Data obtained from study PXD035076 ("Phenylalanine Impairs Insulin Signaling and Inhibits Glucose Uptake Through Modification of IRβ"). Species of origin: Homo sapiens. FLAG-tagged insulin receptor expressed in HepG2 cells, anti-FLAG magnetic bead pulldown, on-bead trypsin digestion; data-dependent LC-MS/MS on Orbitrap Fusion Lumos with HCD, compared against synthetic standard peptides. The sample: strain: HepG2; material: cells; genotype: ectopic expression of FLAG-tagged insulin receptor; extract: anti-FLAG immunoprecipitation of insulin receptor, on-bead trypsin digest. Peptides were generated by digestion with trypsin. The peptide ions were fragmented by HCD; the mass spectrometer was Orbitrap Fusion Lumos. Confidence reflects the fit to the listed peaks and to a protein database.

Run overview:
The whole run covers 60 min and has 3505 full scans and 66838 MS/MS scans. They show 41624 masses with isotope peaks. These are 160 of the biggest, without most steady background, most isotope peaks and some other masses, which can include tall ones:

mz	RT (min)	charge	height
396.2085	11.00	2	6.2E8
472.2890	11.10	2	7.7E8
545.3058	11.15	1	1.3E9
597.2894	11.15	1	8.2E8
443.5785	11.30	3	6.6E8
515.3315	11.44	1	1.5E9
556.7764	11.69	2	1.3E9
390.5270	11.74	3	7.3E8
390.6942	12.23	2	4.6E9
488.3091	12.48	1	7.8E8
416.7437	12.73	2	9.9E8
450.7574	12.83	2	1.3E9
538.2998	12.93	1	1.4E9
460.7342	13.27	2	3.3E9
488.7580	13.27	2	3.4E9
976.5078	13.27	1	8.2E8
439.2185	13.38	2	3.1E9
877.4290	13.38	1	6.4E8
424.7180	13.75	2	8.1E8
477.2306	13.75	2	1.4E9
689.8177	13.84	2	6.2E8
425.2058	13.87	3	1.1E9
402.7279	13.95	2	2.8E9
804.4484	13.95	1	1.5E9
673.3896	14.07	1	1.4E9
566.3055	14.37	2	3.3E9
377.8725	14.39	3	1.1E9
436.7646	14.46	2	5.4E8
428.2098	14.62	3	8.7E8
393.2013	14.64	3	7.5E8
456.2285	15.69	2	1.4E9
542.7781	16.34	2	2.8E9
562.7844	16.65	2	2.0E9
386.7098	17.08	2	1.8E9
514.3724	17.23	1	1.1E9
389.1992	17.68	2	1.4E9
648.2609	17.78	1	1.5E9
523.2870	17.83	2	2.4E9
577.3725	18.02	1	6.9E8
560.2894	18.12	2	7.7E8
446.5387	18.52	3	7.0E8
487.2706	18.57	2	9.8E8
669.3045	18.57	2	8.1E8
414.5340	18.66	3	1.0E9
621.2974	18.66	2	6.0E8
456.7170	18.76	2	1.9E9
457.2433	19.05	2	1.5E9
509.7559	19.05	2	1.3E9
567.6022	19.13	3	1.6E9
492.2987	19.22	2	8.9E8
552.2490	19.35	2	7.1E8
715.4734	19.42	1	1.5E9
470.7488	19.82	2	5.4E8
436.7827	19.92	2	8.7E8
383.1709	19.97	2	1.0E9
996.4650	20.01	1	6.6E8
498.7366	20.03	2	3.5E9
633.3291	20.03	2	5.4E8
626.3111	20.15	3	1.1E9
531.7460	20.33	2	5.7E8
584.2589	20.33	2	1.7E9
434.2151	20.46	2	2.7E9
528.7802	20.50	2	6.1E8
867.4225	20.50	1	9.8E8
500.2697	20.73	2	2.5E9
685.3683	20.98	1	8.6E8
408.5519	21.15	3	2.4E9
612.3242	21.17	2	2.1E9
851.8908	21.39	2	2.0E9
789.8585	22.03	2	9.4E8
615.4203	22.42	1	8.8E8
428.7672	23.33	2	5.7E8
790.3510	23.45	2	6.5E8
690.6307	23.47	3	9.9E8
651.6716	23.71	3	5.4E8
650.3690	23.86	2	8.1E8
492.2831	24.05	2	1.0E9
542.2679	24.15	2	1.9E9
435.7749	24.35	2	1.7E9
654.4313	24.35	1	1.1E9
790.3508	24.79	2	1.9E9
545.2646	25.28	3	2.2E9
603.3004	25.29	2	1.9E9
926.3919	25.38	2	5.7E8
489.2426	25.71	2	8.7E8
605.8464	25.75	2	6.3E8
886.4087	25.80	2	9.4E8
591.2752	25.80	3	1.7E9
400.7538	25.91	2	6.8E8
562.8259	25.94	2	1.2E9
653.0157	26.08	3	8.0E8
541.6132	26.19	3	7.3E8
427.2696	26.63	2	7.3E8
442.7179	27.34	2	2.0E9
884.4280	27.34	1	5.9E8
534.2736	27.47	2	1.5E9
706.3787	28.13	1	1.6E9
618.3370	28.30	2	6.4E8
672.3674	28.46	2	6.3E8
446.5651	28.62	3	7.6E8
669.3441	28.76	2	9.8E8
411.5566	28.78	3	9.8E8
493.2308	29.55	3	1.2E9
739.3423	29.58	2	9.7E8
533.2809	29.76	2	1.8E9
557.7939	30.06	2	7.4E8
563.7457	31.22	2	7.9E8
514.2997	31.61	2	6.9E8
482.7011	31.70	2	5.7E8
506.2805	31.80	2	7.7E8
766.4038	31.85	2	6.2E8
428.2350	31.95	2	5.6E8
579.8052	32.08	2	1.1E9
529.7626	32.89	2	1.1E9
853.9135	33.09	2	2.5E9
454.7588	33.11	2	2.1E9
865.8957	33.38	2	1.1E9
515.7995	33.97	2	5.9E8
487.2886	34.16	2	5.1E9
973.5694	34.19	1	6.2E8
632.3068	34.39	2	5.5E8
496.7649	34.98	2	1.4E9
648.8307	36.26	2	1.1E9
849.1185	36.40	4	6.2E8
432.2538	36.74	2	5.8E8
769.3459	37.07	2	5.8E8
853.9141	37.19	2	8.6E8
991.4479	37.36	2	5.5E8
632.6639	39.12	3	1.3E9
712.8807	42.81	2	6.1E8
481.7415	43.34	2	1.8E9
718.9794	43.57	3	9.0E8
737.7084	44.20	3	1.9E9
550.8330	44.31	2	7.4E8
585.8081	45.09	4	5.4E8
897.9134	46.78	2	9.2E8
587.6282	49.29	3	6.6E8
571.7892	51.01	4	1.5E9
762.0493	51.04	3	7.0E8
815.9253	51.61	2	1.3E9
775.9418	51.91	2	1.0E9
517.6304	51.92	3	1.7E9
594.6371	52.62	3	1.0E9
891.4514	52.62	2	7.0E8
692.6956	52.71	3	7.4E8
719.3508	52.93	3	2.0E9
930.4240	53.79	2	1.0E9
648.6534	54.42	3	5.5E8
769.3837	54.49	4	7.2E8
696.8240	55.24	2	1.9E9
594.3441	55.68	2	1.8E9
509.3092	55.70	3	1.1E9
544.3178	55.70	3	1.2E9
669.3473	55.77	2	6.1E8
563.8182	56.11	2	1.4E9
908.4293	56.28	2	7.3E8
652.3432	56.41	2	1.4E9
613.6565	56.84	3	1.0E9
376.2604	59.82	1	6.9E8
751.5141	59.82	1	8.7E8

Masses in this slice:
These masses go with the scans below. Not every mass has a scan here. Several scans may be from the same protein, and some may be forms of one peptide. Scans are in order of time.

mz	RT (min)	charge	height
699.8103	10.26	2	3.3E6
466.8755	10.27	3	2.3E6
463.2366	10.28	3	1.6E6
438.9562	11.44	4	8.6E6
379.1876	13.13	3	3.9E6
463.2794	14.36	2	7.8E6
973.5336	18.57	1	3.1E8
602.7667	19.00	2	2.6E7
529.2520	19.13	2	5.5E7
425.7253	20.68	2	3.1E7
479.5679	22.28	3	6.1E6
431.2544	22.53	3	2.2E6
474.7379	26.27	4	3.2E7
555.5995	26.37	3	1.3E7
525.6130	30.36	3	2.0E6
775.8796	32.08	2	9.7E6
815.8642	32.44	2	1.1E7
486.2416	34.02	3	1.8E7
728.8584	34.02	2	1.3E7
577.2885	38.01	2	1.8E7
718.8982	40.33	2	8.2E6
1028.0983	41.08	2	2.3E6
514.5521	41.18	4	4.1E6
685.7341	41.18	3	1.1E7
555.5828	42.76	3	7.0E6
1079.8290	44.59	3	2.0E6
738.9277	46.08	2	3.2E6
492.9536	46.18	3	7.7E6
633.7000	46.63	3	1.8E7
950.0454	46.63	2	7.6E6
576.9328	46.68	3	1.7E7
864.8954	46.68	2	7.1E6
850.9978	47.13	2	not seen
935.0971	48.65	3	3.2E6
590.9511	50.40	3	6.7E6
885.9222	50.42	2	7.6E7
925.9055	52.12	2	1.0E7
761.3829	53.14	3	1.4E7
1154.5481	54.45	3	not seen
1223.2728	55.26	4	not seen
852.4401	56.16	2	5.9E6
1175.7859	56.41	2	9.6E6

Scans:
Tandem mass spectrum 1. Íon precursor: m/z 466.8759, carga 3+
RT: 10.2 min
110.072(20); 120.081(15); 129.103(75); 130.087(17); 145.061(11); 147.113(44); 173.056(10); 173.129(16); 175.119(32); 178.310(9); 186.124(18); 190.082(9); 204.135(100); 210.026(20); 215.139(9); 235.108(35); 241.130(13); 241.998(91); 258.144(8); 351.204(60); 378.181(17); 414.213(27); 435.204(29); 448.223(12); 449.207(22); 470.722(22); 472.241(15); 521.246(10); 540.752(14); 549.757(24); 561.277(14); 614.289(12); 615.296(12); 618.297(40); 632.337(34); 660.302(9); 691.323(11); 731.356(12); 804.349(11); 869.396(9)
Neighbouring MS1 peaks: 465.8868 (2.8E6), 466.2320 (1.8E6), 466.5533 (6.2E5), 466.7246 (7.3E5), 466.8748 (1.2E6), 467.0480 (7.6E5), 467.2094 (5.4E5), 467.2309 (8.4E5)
Suggested sequence: DGQGTAGGHGSGGGQR
Confidence: confident
Annotated peaks: 175.119 = y1+, 561.277 = y6+, 618.297 = y7+, 378.181 = y8++, 869.396 = y10+, 435.204 = y10++, 470.722 = y11++, 521.246 = y12++, 549.757 = y13++, 173.056 = b2+, 540.752 = y13-H2O++, 145.061 = a2+, 110.072 = Imm-H

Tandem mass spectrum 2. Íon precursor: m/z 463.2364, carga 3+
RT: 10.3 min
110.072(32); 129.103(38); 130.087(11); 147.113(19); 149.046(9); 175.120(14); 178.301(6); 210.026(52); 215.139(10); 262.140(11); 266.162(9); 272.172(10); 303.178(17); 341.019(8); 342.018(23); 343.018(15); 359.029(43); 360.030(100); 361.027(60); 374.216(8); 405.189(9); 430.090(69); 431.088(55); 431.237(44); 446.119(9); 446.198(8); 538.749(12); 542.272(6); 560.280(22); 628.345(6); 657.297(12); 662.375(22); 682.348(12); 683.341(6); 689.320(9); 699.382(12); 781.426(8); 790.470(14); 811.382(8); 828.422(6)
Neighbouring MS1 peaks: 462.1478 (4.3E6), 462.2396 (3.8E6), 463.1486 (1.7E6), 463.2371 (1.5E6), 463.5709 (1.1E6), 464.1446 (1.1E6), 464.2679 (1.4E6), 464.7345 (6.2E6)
Suggested sequence: KKAEGGGAEEGAGAR
Confidence: confident
Annotated peaks: 175.120 = y1+, 303.178 = y3+, 374.216 = y4+, 431.237 = y5+, 560.280 = y6+, 689.320 = y7+, 129.103 = b2++, 628.345 = b7+, 699.382 = b8+, 828.422 = b9+, 542.272 = y6-H2O+, 682.348 = b8-NH3+

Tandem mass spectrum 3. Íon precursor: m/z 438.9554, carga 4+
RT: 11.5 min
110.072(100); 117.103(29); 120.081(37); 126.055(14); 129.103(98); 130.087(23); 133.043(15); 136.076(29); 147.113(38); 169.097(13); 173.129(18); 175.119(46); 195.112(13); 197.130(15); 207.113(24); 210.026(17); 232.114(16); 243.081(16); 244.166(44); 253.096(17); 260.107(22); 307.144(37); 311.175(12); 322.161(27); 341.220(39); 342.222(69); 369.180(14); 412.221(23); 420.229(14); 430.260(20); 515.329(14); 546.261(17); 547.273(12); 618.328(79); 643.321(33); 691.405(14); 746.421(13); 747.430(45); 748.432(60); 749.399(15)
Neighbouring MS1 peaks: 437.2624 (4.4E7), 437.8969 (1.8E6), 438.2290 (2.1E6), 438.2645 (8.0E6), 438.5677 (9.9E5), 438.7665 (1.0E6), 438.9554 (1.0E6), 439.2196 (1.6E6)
Suggested sequence: unknown

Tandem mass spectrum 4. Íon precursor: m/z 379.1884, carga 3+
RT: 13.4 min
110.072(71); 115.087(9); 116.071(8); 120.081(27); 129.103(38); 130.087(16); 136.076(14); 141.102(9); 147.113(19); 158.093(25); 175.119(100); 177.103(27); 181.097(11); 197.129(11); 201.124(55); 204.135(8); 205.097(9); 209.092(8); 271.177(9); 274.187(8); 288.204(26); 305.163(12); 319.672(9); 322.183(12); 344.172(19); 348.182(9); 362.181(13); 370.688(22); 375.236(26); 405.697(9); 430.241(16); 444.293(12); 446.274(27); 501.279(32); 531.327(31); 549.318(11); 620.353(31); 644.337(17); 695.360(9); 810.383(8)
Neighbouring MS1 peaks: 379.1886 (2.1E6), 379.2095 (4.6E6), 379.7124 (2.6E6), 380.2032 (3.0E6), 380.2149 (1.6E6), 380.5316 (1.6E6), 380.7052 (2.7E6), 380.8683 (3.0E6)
Suggested sequence: DLPDGHAASPR
Confidence: confident
Annotated peaks: 175.119 = y1+, 430.241 = y4+, 501.279 = y5+, 319.672 = y6++, 695.360 = y7+, 348.182 = y7++, 810.383 = y8+, 405.697 = y8++, 158.093 = y1-NH3+, 201.124 = a2+, 110.072 = Imm-H

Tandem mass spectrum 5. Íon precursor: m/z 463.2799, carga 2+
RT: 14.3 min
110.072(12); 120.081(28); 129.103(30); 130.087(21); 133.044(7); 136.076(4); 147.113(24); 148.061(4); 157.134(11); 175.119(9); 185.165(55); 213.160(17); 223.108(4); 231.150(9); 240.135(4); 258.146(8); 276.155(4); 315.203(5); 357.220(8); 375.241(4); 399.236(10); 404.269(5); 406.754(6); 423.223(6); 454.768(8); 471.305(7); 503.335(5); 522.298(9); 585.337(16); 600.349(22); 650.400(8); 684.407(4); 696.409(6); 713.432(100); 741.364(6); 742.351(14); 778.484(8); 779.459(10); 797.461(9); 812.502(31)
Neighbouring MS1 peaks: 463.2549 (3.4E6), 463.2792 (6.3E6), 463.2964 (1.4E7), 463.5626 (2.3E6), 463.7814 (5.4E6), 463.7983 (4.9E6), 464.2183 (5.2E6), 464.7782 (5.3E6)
Suggested sequence: KFVFKEK
Confidence: fairly confident
Annotated peaks: 147.113 = y1+, 276.155 = y2+, 797.461 = y6+, 399.236 = y6++, 375.241 = b3+, 522.298 = b4+, 650.400 = b5+, 779.459 = b6+, 129.103 = y1-H2O+, 130.087 = y1-NH3+, 258.146 = y2-H2O+, 454.768 = prec-NH3++, 120.081 = Imm-F
Probable second peptide in the scan: IVIERPAK (2+, m/z 463.30): 213.160 = b2+, 315.203 = y3+, 471.305 = y4+, 600.349 = y5+, 713.432 = y6+, 812.502 = y7+

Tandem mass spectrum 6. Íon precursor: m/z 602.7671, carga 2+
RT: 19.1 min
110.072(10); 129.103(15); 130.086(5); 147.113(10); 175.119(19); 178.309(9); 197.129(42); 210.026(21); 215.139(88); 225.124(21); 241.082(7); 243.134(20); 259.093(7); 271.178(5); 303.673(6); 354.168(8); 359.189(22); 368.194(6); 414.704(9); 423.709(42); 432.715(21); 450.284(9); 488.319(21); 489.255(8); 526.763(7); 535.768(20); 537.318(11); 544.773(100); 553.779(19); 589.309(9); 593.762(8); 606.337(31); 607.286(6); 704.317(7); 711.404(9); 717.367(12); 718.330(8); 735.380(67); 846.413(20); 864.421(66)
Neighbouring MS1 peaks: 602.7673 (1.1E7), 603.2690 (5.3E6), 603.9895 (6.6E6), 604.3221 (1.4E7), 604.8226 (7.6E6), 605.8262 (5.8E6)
Suggested sequence: ELEESEDPEK
Confidence: fairly confident
Annotated peaks: 147.113 = y1+, 704.317 = y6+, 243.134 = b2+, 129.103 = y1-H2O+, 130.086 = y1-NH3+, 225.124 = b2-H2O+, 354.168 = b3-H2O+, 215.139 = a2+, 593.762 = prec-H2O++

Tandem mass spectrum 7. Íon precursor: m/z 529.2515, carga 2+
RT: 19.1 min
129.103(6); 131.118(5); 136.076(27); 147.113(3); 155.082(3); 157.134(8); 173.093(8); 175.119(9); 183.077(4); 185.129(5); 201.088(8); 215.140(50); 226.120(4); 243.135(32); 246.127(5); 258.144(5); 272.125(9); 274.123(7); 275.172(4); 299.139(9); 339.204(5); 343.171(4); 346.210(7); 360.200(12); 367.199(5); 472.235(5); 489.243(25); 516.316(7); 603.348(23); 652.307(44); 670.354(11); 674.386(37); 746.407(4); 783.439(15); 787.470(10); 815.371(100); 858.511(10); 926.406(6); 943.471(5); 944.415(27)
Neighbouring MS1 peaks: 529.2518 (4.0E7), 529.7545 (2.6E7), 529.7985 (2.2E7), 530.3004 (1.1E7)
Suggested sequence: LEYYENAR
Confidence: confident
Annotated peaks: 175.119 = y1+, 360.200 = y3+, 489.243 = y4+, 652.307 = y5+, 815.371 = y6+, 944.415 = y7+, 243.135 = b2+, 343.171 = y3-NH3+, 926.406 = y7-H2O+, 215.140 = a2+, 136.076 = Imm-Y
Probable second peptide in the scan: EAALASGLAQK (2+, m/z 529.80): 147.113 = y1+, 201.088 = b2+, 272.125 = b3+, 275.172 = y2+, 346.210 = y3+, 516.316 = y5+, 603.348 = y6+, 674.386 = y7+, 787.470 = y8+, 858.511 = y9+

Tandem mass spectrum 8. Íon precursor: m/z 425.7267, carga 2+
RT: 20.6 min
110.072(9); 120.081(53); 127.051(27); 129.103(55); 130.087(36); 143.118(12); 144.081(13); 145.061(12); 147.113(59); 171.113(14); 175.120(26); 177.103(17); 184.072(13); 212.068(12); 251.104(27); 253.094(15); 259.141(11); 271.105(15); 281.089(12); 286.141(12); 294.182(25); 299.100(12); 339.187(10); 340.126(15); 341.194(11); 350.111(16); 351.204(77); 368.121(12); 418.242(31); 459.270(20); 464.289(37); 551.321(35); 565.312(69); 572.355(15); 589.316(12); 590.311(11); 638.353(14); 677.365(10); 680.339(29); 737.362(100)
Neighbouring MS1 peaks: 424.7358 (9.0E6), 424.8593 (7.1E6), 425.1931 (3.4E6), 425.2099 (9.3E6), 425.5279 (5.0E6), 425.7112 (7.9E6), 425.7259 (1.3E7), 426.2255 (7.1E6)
Suggested sequence: IGDFGVSR
Confidence: leaning
Could also be: LGDVQYR - doubtful
Annotated peaks for the leading candidate: 175.120 = y1+, 418.242 = y4+, 565.312 = y5+, 680.339 = y6+, 737.362 = y7+, 171.113 = b2+, 286.141 = b3+, 143.118 = a2+, 120.081 = Imm-F

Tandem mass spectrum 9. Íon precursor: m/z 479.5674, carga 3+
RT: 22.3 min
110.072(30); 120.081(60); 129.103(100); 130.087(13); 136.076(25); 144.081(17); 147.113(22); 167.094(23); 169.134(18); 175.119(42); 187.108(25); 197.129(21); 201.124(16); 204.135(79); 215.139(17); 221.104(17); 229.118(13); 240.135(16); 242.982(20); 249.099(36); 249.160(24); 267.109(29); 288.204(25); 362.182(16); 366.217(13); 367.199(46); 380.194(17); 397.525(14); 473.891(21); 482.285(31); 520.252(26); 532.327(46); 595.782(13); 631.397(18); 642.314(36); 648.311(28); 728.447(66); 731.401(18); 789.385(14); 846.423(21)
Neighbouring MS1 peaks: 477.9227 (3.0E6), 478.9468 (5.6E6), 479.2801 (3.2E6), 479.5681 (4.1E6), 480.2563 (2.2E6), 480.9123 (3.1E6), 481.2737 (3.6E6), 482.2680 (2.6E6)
Suggested sequence: SRFEQFC(+57.02)H(+57.02)LR
Confidence: fairly confident
Annotated peaks: 175.119 = y1+, 288.204 = y2+, 482.285 = y3+, 642.314 = y4+, 789.385 = y5+, 520.252 = b4+, 648.311 = b5+, 473.891 = prec-NH3+++, 110.072 = Imm-H, 120.081 = Imm-F

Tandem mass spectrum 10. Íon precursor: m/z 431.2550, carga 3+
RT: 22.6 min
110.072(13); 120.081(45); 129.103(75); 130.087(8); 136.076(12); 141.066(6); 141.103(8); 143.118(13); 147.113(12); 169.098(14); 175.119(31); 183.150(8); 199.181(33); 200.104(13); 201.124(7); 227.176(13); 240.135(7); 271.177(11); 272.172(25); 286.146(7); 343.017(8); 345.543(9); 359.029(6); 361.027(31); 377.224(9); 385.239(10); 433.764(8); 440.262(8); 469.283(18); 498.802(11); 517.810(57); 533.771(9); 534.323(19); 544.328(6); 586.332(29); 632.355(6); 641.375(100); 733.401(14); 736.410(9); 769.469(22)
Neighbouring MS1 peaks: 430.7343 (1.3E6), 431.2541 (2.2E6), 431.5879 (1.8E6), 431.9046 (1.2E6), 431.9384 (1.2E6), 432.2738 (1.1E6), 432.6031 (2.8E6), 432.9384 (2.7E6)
Suggested sequence: GTVPALPERPVR
Confidence: fairly confident
Annotated peaks: 175.119 = y1+, 377.224 = y6++, 433.764 = y7++, 469.283 = y8++, 517.810 = y9++, 345.543 = y9+++, 736.410 = y6-NH3+, 141.066 = b2-H2O+, 240.135 = b3-H2O+

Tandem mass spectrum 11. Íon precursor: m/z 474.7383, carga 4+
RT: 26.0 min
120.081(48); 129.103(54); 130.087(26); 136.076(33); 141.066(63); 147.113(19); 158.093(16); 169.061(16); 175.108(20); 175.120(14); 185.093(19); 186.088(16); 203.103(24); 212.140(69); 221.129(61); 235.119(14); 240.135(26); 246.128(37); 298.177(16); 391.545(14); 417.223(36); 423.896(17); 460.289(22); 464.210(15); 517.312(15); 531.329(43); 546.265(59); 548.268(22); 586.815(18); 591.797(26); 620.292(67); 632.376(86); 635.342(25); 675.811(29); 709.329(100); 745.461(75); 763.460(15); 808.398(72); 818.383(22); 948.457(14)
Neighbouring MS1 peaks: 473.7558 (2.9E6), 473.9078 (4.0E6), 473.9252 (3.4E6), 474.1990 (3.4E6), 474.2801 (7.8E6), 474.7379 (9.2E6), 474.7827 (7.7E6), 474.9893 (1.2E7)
Suggested sequence: (+57.02)-TFC(+57.02)IPHGGGGPGMGPIGVK
Confidence: doubtful
Could also be: TFC(+57.02)IPHGGGGPGM(+57.02)GPIGVK - doubtful; TFC(+57.02)IPH(+57.02)GGGGPGMGPIGVK - doubtful
Annotated peaks for the leading candidate: 147.113 = y1+, 464.210 = b8++, 129.103 = y1-H2O+, 130.087 = y1-NH3+, 120.081 = Imm-F

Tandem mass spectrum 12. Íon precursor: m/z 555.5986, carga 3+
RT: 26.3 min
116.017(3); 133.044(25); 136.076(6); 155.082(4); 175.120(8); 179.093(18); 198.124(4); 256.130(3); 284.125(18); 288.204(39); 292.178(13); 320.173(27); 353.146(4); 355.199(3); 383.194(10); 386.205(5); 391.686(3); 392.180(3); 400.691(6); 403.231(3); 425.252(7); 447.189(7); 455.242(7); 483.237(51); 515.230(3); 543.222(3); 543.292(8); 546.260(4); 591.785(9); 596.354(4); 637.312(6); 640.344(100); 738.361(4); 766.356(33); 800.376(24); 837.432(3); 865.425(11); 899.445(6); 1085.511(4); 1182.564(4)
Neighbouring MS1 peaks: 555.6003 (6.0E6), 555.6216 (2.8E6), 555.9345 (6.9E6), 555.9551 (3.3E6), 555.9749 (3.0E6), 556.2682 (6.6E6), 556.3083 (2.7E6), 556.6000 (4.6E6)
Suggested sequence: no confident match

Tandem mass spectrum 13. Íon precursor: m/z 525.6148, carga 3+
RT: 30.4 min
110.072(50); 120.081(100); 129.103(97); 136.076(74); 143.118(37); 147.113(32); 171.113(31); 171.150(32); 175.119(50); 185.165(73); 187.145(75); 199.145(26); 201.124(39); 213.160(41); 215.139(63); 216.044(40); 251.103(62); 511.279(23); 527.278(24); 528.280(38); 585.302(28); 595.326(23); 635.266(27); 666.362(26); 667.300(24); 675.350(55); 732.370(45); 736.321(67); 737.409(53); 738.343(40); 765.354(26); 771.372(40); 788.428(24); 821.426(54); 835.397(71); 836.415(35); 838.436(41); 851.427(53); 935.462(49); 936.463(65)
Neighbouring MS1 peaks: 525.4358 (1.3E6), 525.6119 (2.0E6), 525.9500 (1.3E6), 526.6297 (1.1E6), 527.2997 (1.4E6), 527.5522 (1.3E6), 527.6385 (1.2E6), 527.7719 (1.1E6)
Suggested sequence: none found

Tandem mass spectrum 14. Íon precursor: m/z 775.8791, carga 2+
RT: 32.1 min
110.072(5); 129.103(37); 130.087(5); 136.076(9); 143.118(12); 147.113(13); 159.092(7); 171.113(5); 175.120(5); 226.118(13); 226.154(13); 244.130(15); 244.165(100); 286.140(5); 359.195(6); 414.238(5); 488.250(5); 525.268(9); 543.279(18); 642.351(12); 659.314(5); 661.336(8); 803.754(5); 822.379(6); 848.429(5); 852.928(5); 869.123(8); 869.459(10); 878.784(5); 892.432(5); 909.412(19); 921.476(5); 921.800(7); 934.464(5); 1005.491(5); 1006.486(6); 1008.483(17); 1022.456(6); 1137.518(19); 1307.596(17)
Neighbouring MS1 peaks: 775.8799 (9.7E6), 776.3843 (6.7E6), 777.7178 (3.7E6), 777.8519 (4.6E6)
Suggested sequence: GLDKEVSYNWDPK
Confidence: confident
Annotated peaks: 147.113 = y1+, 244.165 = y2+, 359.195 = y3+, 659.314 = y5+, 822.379 = y6+, 909.412 = y7+, 1008.483 = y8+, 1137.518 = y9+, 171.113 = b2+, 286.140 = b3+, 414.238 = b4+, 543.279 = b5+, 642.351 = b6+, 892.432 = b8+, 1006.486 = b9+, 1307.596 = b11+, 129.103 = y1-H2O+, 130.087 = y1-NH3+, 226.154 = y2-H2O+, 525.268 = b5-H2O+, 143.118 = a2+, 244.130 = internal DK, 136.076 = Imm-Y, 159.092 = Imm-W

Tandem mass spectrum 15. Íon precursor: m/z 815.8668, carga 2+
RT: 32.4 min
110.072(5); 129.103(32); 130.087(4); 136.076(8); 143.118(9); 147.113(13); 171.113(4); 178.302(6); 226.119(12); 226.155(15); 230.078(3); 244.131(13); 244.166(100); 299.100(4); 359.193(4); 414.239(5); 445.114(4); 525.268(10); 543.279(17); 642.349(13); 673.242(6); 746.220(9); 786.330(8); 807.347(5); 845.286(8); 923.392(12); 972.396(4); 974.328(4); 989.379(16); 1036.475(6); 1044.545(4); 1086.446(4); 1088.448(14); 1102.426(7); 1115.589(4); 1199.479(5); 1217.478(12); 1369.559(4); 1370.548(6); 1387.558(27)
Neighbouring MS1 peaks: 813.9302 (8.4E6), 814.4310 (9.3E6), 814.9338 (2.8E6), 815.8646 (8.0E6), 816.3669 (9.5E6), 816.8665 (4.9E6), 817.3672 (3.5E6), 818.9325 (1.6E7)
Compared with scan 14, the neutral mass is about 79.98 Da heavier. Recurring here: that scan's b2+, b4+, b5+, b6+, y1+, y2+ and y3+. Shifted by that mass: scan 14's b9+ to 1086.446, b11+ to 1387.558, y7+ to 989.379, y8+ to 1088.448.
Suggested sequence: GLDKEVSY(+79.97)NWDPK
Confidence: confident
Annotated peaks: 147.113 = y1+, 244.166 = y2+, 359.193 = y3+, 989.379 = y7+, 1088.448 = y8+, 171.113 = b2+, 414.239 = b4+, 543.279 = b5+, 642.349 = b6+, 1086.446 = b9+, 1387.558 = b11+, 129.103 = y1-H2O+, 130.087 = y1-NH3+, 226.155 = y2-H2O+, 1199.479 = y9-H2O+, 525.268 = b5-H2O+, 1369.559 = b11-H2O+, 143.118 = a2+, 807.347 = prec-NH3++, 244.131 = internal DK, 445.114 = internal SY(+79.97)N, 136.076 = Imm-Y

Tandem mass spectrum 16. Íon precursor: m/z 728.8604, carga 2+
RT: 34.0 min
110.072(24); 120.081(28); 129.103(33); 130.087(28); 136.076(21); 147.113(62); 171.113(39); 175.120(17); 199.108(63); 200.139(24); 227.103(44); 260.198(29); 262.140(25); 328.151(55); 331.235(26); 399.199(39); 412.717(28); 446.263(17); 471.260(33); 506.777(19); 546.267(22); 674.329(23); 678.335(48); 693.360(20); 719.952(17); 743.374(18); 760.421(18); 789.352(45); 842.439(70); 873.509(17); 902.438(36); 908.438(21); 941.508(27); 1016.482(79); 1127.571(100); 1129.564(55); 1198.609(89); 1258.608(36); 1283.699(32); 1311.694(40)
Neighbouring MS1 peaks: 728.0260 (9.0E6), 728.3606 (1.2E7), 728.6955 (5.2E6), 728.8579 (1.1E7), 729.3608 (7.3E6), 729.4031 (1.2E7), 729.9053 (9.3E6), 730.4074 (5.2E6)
Suggested sequence: TPELNLDQFHDK
Confidence: confident
Annotated peaks: 147.113 = y1+, 262.140 = y2+, 399.199 = y3+, 546.267 = y4+, 674.329 = y5+, 789.352 = y6+, 902.438 = y7+, 1016.482 = y8+, 1129.564 = y9+, 1258.608 = y10+, 678.335 = y11++, 199.108 = b2+, 328.151 = b3+, 129.103 = y1-H2O+, 130.087 = y1-NH3+, 171.113 = a2+, 227.103 = internal PE, 110.072 = Imm-H, 120.081 = Imm-F
Probable second peptide in the scan: RGEIEASVVADAIK (2+, m/z 729.40): 260.198 = y2+, 331.235 = y3+, 446.263 = y4+, 743.374 = b7+, 842.439 = b8+, 873.509 = y9+, 941.508 = b9+, 1127.571 = b11+, 1198.609 = b12+, 1311.694 = b13+

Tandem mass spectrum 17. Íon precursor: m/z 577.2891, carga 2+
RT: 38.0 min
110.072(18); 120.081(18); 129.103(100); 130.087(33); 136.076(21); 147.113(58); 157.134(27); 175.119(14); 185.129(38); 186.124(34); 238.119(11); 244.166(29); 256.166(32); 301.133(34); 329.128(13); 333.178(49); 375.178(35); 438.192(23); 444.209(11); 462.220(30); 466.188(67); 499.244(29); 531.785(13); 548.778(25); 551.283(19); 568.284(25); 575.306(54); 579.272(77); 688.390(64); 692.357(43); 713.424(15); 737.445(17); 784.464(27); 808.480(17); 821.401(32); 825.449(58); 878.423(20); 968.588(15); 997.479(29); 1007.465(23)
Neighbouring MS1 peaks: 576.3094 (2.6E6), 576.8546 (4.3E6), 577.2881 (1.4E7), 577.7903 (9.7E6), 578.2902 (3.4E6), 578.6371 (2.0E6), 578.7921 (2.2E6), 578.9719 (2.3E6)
Suggested sequence: KLSFESEGEK
Confidence: fairly confident
Annotated peaks: 147.113 = y1+, 333.178 = y3+, 462.220 = y4+, 692.357 = b6+, 821.401 = b7+, 878.423 = b8+, 1007.465 = b9+, 129.103 = y1-H2O+, 130.087 = y1-NH3+, 444.209 = y4-H2O+, 568.284 = prec-H2O++, 120.081 = Imm-F

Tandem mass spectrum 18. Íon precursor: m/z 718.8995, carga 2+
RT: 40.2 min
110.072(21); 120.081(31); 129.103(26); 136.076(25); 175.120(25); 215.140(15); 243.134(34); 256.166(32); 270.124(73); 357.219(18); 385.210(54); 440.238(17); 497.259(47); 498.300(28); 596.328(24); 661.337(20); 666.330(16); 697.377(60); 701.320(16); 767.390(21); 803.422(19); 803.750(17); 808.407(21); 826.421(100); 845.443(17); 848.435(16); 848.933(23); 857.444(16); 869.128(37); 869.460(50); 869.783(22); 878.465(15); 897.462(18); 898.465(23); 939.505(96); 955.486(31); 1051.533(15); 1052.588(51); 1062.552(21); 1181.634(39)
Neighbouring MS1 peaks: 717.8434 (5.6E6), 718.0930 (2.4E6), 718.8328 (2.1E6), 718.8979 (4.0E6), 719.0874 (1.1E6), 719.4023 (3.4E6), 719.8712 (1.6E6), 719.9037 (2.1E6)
Suggested sequence: no reliable match

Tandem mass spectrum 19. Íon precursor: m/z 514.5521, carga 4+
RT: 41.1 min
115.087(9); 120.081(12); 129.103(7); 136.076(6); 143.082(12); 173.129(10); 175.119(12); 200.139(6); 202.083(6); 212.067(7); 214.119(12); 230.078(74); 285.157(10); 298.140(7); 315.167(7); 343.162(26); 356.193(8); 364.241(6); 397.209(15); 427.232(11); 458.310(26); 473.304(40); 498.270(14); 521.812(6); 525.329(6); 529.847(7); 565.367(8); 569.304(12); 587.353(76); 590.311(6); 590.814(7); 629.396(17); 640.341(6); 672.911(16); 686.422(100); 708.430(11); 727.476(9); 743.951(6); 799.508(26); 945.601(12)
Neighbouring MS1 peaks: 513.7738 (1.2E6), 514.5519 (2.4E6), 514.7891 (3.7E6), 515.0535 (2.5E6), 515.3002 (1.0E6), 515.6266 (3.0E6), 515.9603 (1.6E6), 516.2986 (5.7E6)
Suggested sequence: AAAAAAAAAASGAAIPPLIPPRR
Confidence: confident
Annotated peaks: 175.119 = y1+, 525.329 = y4+, 945.601 = y8+, 473.304 = y8++, 529.847 = y9++, 565.367 = y10++, 629.396 = y12++, 672.911 = y13++, 708.430 = y14++, 743.951 = y15++, 143.082 = b2+, 214.119 = b3+, 285.157 = b4+, 356.193 = b5+, 427.232 = b6+, 498.270 = b7+, 569.304 = b8+, 640.341 = b9+, 115.087 = a2+

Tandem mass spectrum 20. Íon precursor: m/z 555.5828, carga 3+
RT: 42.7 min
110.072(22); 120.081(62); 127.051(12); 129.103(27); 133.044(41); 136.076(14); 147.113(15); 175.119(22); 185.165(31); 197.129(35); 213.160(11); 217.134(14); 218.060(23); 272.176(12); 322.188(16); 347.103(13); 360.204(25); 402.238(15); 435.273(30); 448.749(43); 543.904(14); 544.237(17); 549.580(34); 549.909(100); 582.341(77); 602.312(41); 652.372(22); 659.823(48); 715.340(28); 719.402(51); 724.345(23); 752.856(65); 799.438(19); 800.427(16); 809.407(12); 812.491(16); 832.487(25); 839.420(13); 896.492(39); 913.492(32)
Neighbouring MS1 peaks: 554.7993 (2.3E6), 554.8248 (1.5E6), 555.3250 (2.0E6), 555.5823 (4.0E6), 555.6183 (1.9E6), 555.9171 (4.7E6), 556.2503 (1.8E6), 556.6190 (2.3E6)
Suggested sequence: C(+57.02)GEDY(+79.97)KLHFIFR
Confidence: confident
Annotated peaks: 175.119 = y1+, 322.188 = y2+, 435.273 = y3+, 582.341 = y4+, 719.402 = y5+, 360.204 = y5++, 832.487 = y6+, 602.312 = y8++, 659.823 = y9++, 724.345 = y10++, 752.856 = y11++, 218.060 = b2+, 347.103 = b3+, 715.340 = y10-H2O++, 133.044 = a1+, 549.580 = prec-H2O+++, 549.909 = prec-NH3+++, 110.072 = Imm-H, 120.081 = Imm-F, 136.076 = Imm-Y

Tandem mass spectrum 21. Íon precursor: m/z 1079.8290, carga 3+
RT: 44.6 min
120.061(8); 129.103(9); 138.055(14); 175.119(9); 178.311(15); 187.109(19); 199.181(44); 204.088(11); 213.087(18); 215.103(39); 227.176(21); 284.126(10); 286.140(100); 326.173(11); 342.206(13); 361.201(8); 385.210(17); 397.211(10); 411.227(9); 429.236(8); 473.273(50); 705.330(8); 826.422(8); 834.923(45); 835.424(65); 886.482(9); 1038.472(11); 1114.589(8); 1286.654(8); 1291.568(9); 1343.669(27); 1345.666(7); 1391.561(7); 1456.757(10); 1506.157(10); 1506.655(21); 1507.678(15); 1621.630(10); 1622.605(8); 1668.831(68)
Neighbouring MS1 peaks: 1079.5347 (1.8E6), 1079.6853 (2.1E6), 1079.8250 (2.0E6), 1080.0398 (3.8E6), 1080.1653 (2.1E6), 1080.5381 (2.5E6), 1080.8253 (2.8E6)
Suggested sequence: unidentified

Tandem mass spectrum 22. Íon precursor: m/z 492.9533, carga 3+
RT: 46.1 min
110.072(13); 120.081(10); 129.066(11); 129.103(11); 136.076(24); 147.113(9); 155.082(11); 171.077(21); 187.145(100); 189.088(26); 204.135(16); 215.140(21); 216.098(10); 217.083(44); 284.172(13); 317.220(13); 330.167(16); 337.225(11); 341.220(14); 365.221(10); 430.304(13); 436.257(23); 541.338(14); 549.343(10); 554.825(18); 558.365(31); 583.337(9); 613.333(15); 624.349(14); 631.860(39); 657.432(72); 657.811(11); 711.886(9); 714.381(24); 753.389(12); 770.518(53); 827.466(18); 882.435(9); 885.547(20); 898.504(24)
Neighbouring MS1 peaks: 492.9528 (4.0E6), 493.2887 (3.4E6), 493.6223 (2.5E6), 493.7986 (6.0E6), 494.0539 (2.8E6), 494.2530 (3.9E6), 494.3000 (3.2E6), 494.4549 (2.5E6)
Suggested sequence: TLPGPLALTSLEHK
Confidence: confident
Annotated peaks: 147.113 = y1+, 284.172 = y2+, 613.333 = y5+, 714.381 = y6+, 827.466 = y7+, 898.504 = y8+, 554.825 = y10++, 583.337 = y11++, 631.860 = y12++, 215.140 = b2+, 129.103 = y1-H2O+, 187.145 = a2+, 330.167 = internal SLE, 365.221 = internal LPGP, 436.257 = internal PGPLA, 549.343 = internal PGPLAL, 110.072 = Imm-H

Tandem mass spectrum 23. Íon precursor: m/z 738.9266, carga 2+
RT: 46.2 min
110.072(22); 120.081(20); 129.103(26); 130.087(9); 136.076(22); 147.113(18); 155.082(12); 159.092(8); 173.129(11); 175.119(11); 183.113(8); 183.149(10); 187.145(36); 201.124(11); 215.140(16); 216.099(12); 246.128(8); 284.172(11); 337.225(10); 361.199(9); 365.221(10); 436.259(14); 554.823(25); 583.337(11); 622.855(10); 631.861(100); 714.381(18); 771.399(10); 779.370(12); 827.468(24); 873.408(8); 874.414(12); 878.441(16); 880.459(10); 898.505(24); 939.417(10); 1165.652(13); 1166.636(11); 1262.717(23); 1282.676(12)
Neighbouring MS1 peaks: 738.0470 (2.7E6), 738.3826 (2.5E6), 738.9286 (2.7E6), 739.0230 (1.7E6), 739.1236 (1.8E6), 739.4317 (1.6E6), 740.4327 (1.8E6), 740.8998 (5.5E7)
Same neutral mass as scan 22, in a different charge state and at about the same time. The peaks in common include scan 22's y1+, y2+, y6+, y7+, y8+, y10++, y11++ and y12++.
Suggested sequence: TLPGPLALTSLEHK
Confidence: confident
Annotated peaks: 147.113 = y1+, 284.172 = y2+, 714.381 = y6+, 827.468 = y7+, 898.505 = y8+, 554.823 = y10++, 1165.652 = y11+, 583.337 = y11++, 1262.717 = y12+, 631.861 = y12++, 215.140 = b2+, 129.103 = y1-H2O+, 130.087 = y1-NH3+, 622.855 = y12-H2O++, 187.145 = a2+, 155.082 = internal PG, 173.129 = internal SL-CO, 183.113 = internal SL-H2O, 201.124 = internal SL, 365.221 = internal LPGP, 436.259 = internal PGPLA, 110.072 = Imm-H

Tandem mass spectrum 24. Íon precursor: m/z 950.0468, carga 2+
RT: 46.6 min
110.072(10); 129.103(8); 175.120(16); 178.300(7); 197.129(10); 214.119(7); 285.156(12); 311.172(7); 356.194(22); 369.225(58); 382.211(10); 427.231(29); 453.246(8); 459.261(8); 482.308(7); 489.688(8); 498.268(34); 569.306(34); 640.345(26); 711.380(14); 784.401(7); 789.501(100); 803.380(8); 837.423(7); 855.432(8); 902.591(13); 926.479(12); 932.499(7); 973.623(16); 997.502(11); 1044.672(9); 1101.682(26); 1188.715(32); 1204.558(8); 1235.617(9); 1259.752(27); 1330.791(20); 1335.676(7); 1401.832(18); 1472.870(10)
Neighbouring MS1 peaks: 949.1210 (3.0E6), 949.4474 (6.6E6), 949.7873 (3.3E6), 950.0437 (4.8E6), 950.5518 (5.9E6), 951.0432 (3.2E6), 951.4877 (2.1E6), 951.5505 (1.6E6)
Against scan 19, this peptide measures about 156.10 Da lighter. Shared peaks include scan 19's b3+, b4+, b5+, b6+, b7+, b8+, b9+ and y1+. Moved by the same mass: that scan's y4+ to 369.225 (y3+ here), y8+ to 789.501 (y7+ here).
Suggested sequence: AAAAAAAAAASGAAIPPLIPPR
Confidence: confident
Annotated peaks: 175.120 = y1+, 369.225 = y3+, 482.308 = y4+, 789.501 = y7+, 902.591 = y8+, 973.623 = y9+, 1101.682 = y11+, 1188.715 = y12+, 1259.752 = y13+, 1330.791 = y14+, 1401.832 = y15+, 1472.870 = y16+, 214.119 = b3+, 285.156 = b4+, 356.194 = b5+, 427.231 = b6+, 498.268 = b7+, 569.306 = b8+, 640.345 = b9+, 711.380 = b10+, 855.432 = b12+, 926.479 = b13+, 997.502 = b14+, 837.423 = b12-H2O+

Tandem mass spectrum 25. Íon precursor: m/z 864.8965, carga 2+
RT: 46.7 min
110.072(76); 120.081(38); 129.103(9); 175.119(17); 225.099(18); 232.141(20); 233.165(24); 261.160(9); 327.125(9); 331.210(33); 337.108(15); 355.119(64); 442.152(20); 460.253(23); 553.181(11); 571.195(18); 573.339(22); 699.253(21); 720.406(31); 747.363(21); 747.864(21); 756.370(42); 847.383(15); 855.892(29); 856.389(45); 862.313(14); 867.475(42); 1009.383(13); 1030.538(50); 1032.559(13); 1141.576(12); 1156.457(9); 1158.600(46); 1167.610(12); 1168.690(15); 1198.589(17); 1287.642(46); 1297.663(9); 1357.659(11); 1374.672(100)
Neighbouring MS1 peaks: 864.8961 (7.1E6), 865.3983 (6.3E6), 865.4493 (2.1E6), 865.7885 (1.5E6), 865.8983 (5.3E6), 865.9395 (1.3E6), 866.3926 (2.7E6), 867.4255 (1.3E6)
Suggested sequence: C(+57.02)GHSEQYFFLEVGR
Confidence: confident
Annotated peaks: 175.119 = y1+, 232.141 = y2+, 331.210 = y3+, 460.253 = y4+, 573.339 = y5+, 720.406 = y6+, 867.475 = y7+, 1030.538 = y8+, 1158.600 = y9+, 1287.642 = y10+, 1374.672 = y11+, 756.370 = y12++, 355.119 = b3+, 442.152 = b4+, 571.195 = b5+, 699.253 = b6+, 862.313 = b7+, 1009.383 = b8+, 1156.457 = b9+, 1141.576 = y9-NH3+, 747.363 = y12-H2O++, 337.108 = b3-H2O+, 553.181 = b5-H2O+, 327.125 = a3+, 855.892 = prec-H2O++, 856.389 = prec-NH3++, 225.099 = internal HS, 233.165 = internal FL-CO, 261.160 = internal FL, 110.072 = Imm-H, 120.081 = Imm-F, 747.864 = y12-H2O++ isotope

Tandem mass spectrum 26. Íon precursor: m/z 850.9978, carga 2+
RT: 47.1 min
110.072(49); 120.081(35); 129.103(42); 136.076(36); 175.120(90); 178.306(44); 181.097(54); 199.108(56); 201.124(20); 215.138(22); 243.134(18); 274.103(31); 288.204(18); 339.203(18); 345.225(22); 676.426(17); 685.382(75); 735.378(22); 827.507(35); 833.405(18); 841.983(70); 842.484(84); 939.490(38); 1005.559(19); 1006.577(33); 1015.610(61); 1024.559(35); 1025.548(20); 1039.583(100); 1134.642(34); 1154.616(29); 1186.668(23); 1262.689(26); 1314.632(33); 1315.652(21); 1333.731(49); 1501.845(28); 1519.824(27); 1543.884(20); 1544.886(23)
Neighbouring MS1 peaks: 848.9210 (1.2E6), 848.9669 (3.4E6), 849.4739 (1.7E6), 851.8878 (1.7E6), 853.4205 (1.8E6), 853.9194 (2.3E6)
Suggested sequence: RHLGLVPLEPGGWLR selected as M+1
Confidence: fairly confident
Annotated peaks: 175.120 = y1+, 288.204 = y2+, 685.382 = y6+, 1024.559 = y9+, 1543.884 = y14+, 676.426 = b6+, 1015.610 = b9+, 841.983 = prec-NH3++, 110.072 = Imm-H, 842.484 = prec-NH3++ isotope, 1544.886 = y14+ isotope

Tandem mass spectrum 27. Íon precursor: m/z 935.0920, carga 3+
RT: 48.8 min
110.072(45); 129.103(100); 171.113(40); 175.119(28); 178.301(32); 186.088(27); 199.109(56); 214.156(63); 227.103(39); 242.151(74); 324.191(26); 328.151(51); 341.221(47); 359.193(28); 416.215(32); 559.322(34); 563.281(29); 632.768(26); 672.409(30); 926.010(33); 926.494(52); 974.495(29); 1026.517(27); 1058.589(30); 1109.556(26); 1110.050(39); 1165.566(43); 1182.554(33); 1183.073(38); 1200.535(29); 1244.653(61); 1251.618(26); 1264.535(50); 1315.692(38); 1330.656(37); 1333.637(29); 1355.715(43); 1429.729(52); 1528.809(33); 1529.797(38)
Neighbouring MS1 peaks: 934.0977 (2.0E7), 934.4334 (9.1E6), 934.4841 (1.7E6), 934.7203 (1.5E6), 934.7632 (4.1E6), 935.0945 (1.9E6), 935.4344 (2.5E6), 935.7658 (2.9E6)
Suggested sequence: TPELNLDQFHDKTPY(+79.97)TIM(+15.99)FGPDK
Confidence: fairly confident
Annotated peaks: 359.193 = y3+, 416.215 = y4+, 563.281 = y5+, 1264.535 = y10+, 632.768 = y10++, 199.109 = b2+, 328.151 = b3+, 129.103 = y1-H2O+, 1200.535 = y10-CH4SO+, 171.113 = a2+, 341.221 = internal LNL, 110.072 = Imm-H

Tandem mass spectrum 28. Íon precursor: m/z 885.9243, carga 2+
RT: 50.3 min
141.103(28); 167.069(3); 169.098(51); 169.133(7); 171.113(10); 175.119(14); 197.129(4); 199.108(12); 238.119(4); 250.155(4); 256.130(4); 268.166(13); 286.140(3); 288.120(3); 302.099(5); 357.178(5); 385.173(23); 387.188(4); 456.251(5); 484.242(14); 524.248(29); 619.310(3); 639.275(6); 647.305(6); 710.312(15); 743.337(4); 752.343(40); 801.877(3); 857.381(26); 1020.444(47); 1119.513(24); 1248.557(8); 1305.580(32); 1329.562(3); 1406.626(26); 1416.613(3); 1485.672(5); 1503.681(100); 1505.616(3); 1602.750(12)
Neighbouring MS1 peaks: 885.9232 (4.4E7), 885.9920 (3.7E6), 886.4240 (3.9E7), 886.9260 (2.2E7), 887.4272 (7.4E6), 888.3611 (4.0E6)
Suggested sequence: APVPTGEVYFADSFDR
Confidence: confident
Annotated peaks: 175.119 = y1+, 524.248 = y4+, 639.275 = y5+, 710.312 = y6+, 857.381 = y7+, 1020.444 = y8+, 1119.513 = y9+, 1248.557 = y10+, 1305.580 = y11+, 1406.626 = y12+, 1503.681 = y13+, 752.343 = y13++, 1602.750 = y14+, 801.877 = y14++, 169.098 = b2+, 268.166 = b3+, 1485.672 = y13-H2O+, 743.337 = y13-H2O++, 250.155 = b3-H2O+, 141.103 = a2+, 169.133 = internal PV-CO, 171.113 = internal PT-CO, 197.129 = internal PV, 199.108 = internal PT, 238.119 = internal PTG-H2O, 256.130 = internal PTG, 286.140 = internal GEV, 288.120 = internal TGE, 385.173 = internal PTGE, 387.188 = internal TGEV, 484.242 = internal PTGEV, 647.305 = internal PTGEVY

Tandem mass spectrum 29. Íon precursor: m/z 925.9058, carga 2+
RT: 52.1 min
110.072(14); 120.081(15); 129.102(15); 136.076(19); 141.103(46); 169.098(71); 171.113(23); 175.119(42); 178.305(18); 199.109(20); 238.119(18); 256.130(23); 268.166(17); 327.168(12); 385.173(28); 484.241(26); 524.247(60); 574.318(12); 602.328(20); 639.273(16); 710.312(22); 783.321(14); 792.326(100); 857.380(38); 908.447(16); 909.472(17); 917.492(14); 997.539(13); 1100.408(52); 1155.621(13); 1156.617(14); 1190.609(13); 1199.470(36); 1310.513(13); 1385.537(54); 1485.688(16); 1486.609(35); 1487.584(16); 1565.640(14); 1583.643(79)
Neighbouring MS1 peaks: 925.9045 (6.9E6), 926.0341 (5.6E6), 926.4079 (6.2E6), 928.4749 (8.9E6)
Compared with scan 28, this peptide measures about 79.96 Da heavier. Recurring here: that scan's b2+, b3+, y1+, y4+, y5+, y6+ and y7+. Shifted by that mass, divided by the ion's charge: that scan's y8+ to 1100.408, y9+ to 1199.470, y11+ to 1385.537, y13+ to 1583.643, y13++ to 792.326.
Suggested sequence: APVPTGEVY(+79.97)FADSFDR
Confidence: confident
Annotated peaks: 175.119 = y1+, 524.247 = y4+, 639.273 = y5+, 710.312 = y6+, 857.380 = y7+, 1100.408 = y8+, 1199.470 = y9+, 1385.537 = y11+, 1583.643 = y13+, 792.326 = y13++, 169.098 = b2+, 268.166 = b3+, 1310.513 = y10-H2O+, 1565.640 = y13-H2O+, 783.321 = y13-H2O++, 141.103 = a2+, 171.113 = internal PT-CO, 199.109 = internal PT, 238.119 = internal PTG-H2O, 256.130 = internal PTG, 385.173 = internal PTGE, 484.241 = internal PTGEV, 120.081 = Imm-F, 136.076 = Imm-Y

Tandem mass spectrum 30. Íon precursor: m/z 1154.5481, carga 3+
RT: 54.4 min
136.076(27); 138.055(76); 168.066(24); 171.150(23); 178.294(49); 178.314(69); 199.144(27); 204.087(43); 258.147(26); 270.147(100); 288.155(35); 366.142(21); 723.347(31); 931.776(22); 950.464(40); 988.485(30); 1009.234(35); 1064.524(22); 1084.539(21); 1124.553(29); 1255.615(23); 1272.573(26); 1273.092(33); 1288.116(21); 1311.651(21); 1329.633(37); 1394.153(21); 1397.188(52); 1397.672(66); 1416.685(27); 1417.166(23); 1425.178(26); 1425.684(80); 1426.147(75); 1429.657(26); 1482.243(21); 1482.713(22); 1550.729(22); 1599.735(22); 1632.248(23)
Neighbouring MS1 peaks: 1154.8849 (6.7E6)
Suggested sequence: VVYGGGAAEISC(+57.02)ALAVSQ(+0.98)EADKC(+57.02)PTLEQYAM(+15.99)R
Confidence: doubtful
Could also be: VVYGGGAAEISC(+57.02)ALAVSQEADKC(+57.02)PTLEQ(+0.98)YAM(+15.99)R - doubtful
Annotated peaks for the leading candidate: 1124.553 = y9+, 1273.092 = y22++, 1329.633 = y23++, 1394.153 = y24++, 1429.657 = y25++, 1550.729 = y29++, 1632.248 = y30++, 199.144 = b2+, 1397.672 = y25-CH4SO++, 171.150 = a2+, 136.076 = Imm-Y

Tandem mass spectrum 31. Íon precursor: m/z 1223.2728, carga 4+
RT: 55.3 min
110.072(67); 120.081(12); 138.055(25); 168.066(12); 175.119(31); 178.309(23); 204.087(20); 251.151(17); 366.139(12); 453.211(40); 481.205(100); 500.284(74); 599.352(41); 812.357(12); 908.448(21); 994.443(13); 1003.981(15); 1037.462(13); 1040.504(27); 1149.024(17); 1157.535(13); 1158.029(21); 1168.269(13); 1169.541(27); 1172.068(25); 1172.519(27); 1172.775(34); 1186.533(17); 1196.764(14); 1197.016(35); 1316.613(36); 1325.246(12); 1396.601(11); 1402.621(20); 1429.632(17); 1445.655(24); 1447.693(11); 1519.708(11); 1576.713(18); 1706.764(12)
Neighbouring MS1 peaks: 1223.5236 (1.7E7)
Suggested sequence: no reliable match

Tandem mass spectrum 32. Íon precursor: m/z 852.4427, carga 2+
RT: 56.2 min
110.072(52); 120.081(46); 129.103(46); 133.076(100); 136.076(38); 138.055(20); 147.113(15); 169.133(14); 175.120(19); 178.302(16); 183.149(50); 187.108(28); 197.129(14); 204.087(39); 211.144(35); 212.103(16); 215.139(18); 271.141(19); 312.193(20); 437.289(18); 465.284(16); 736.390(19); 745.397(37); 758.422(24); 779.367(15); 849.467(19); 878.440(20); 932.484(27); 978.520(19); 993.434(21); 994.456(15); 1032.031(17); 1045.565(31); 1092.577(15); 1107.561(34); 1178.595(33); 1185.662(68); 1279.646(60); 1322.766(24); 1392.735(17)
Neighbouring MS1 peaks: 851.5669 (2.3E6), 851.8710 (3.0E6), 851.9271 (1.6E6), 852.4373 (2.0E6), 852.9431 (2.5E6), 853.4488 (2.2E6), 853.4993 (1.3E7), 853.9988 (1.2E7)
Suggested sequence: DVPLTAEEVEFVVEK
Confidence: confident
Annotated peaks: 147.113 = y1+, 849.467 = y7+, 978.520 = y8+, 1107.561 = y9+, 1178.595 = y10+, 1279.646 = y11+, 1392.735 = y12+, 745.397 = y13++, 129.103 = y1-H2O+, 736.390 = y13-H2O++, 187.108 = a2+, 312.193 = internal PLT, 120.081 = Imm-F

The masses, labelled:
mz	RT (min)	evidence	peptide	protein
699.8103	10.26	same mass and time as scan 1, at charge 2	DGQGTAGGHGSGGGQR	IRS4
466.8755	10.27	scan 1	DGQGTAGGHGSGGGQR	IRS4
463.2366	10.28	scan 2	KKAEGGGAEEGAGAR	CPSF1
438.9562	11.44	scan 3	unknown	-
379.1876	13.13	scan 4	DLPDGHAASPR	CAMSAP3
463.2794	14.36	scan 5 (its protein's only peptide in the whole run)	KFVFKEK	GIN1 (rests on one peptide)
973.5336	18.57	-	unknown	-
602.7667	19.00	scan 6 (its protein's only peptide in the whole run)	ELEESEDPEK	SPMAP2L (rests on one peptide)
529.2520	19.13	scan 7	LEYYENAR	IRS4
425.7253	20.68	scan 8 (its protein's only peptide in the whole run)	IGDFGVSR (uncertain)	NEK11, if the peptide is right (rests on one peptide)
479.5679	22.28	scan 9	SRFEQFC(+57.02)H(+57.02)LR	IRS4
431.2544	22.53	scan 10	GTVPALPERPVR	CAMSAP3
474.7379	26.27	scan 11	(+57.02)-TFC(+57.02)IPHGGGGPGMGPIGVK (only a guess)	-
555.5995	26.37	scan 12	unknown	-
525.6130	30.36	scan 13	unknown	-
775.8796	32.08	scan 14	GLDKEVSYNWDPK	IRS4
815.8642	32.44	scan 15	GLDKEVSY(+79.97)NWDPK	IRS4
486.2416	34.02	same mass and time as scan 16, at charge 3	TPELNLDQFHDK	CANX
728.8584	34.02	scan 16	TPELNLDQFHDK	CANX
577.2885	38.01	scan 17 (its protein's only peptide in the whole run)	KLSFESEGEK	KCNH7 (rests on one peptide)
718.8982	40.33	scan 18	unknown	-
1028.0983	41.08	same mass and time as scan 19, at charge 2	AAAAAAAAAASGAAIPPLIPPRR	IRS4
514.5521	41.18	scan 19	AAAAAAAAAASGAAIPPLIPPRR	IRS4
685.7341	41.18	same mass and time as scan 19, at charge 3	AAAAAAAAAASGAAIPPLIPPRR	IRS4
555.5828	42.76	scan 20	C(+57.02)GEDY(+79.97)KLHFIFR	CANX (or a close relative)
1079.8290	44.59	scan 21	unknown	-
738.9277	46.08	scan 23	TLPGPLALTSLEHK	CAMSAP3
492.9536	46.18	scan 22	TLPGPLALTSLEHK	CAMSAP3
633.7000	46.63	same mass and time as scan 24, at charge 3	AAAAAAAAAASGAAIPPLIPPR	IRS4
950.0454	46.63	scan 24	AAAAAAAAAASGAAIPPLIPPR	IRS4
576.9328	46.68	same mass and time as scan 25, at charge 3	C(+57.02)GHSEQYFFLEVGR	IRS4
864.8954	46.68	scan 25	C(+57.02)GHSEQYFFLEVGR	IRS4
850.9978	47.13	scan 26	RHLGLVPLEPGGWLR selected as M+1	IRS4
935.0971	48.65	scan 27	TPELNLDQFHDKTPY(+79.97)TIM(+15.99)FGPDK	CANX
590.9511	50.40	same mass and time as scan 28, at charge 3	APVPTGEVYFADSFDR	CANX
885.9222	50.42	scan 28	APVPTGEVYFADSFDR	CANX
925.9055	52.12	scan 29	APVPTGEVY(+79.97)FADSFDR	CANX
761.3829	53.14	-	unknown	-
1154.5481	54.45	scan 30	VVYGGGAAEISC(+57.02)ALAVSQ(+0.98)EADKC(+57.02)PTLEQYAM(+15.99)R (only a guess)	CCT5, if the peptide is right
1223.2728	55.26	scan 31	unknown	-
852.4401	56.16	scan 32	DVPLTAEEVEFVVEK	FANCI
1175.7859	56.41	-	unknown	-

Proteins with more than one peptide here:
- Scans 1, 7, 9, 14, 15, 19, 24, 25 and 26: 8 peptides of Insulin receptor substrate 4 (IRS4, O14654). These scans cover residues 109-116, 124-146, 285-298, 359-373, 375-384, 548-563 and 840-852 of its 1257 residues.
- Scans 4, 10, 22 and 23: 3 peptides of Calmodulin-regulated spectrin-associated protein 3 (CAMSAP3, Q9P1Y5). These scans cover residues 112-123, 155-168 and 326-336 of its 1249 residues.
- Scans 16, 20, 27, 28 and 29: 4 peptides of Calnexin (CANX, P27824). These scans cover residues 62-77 and 171-205 of its 592 residues. 1 of the peptides could also come from a close relative.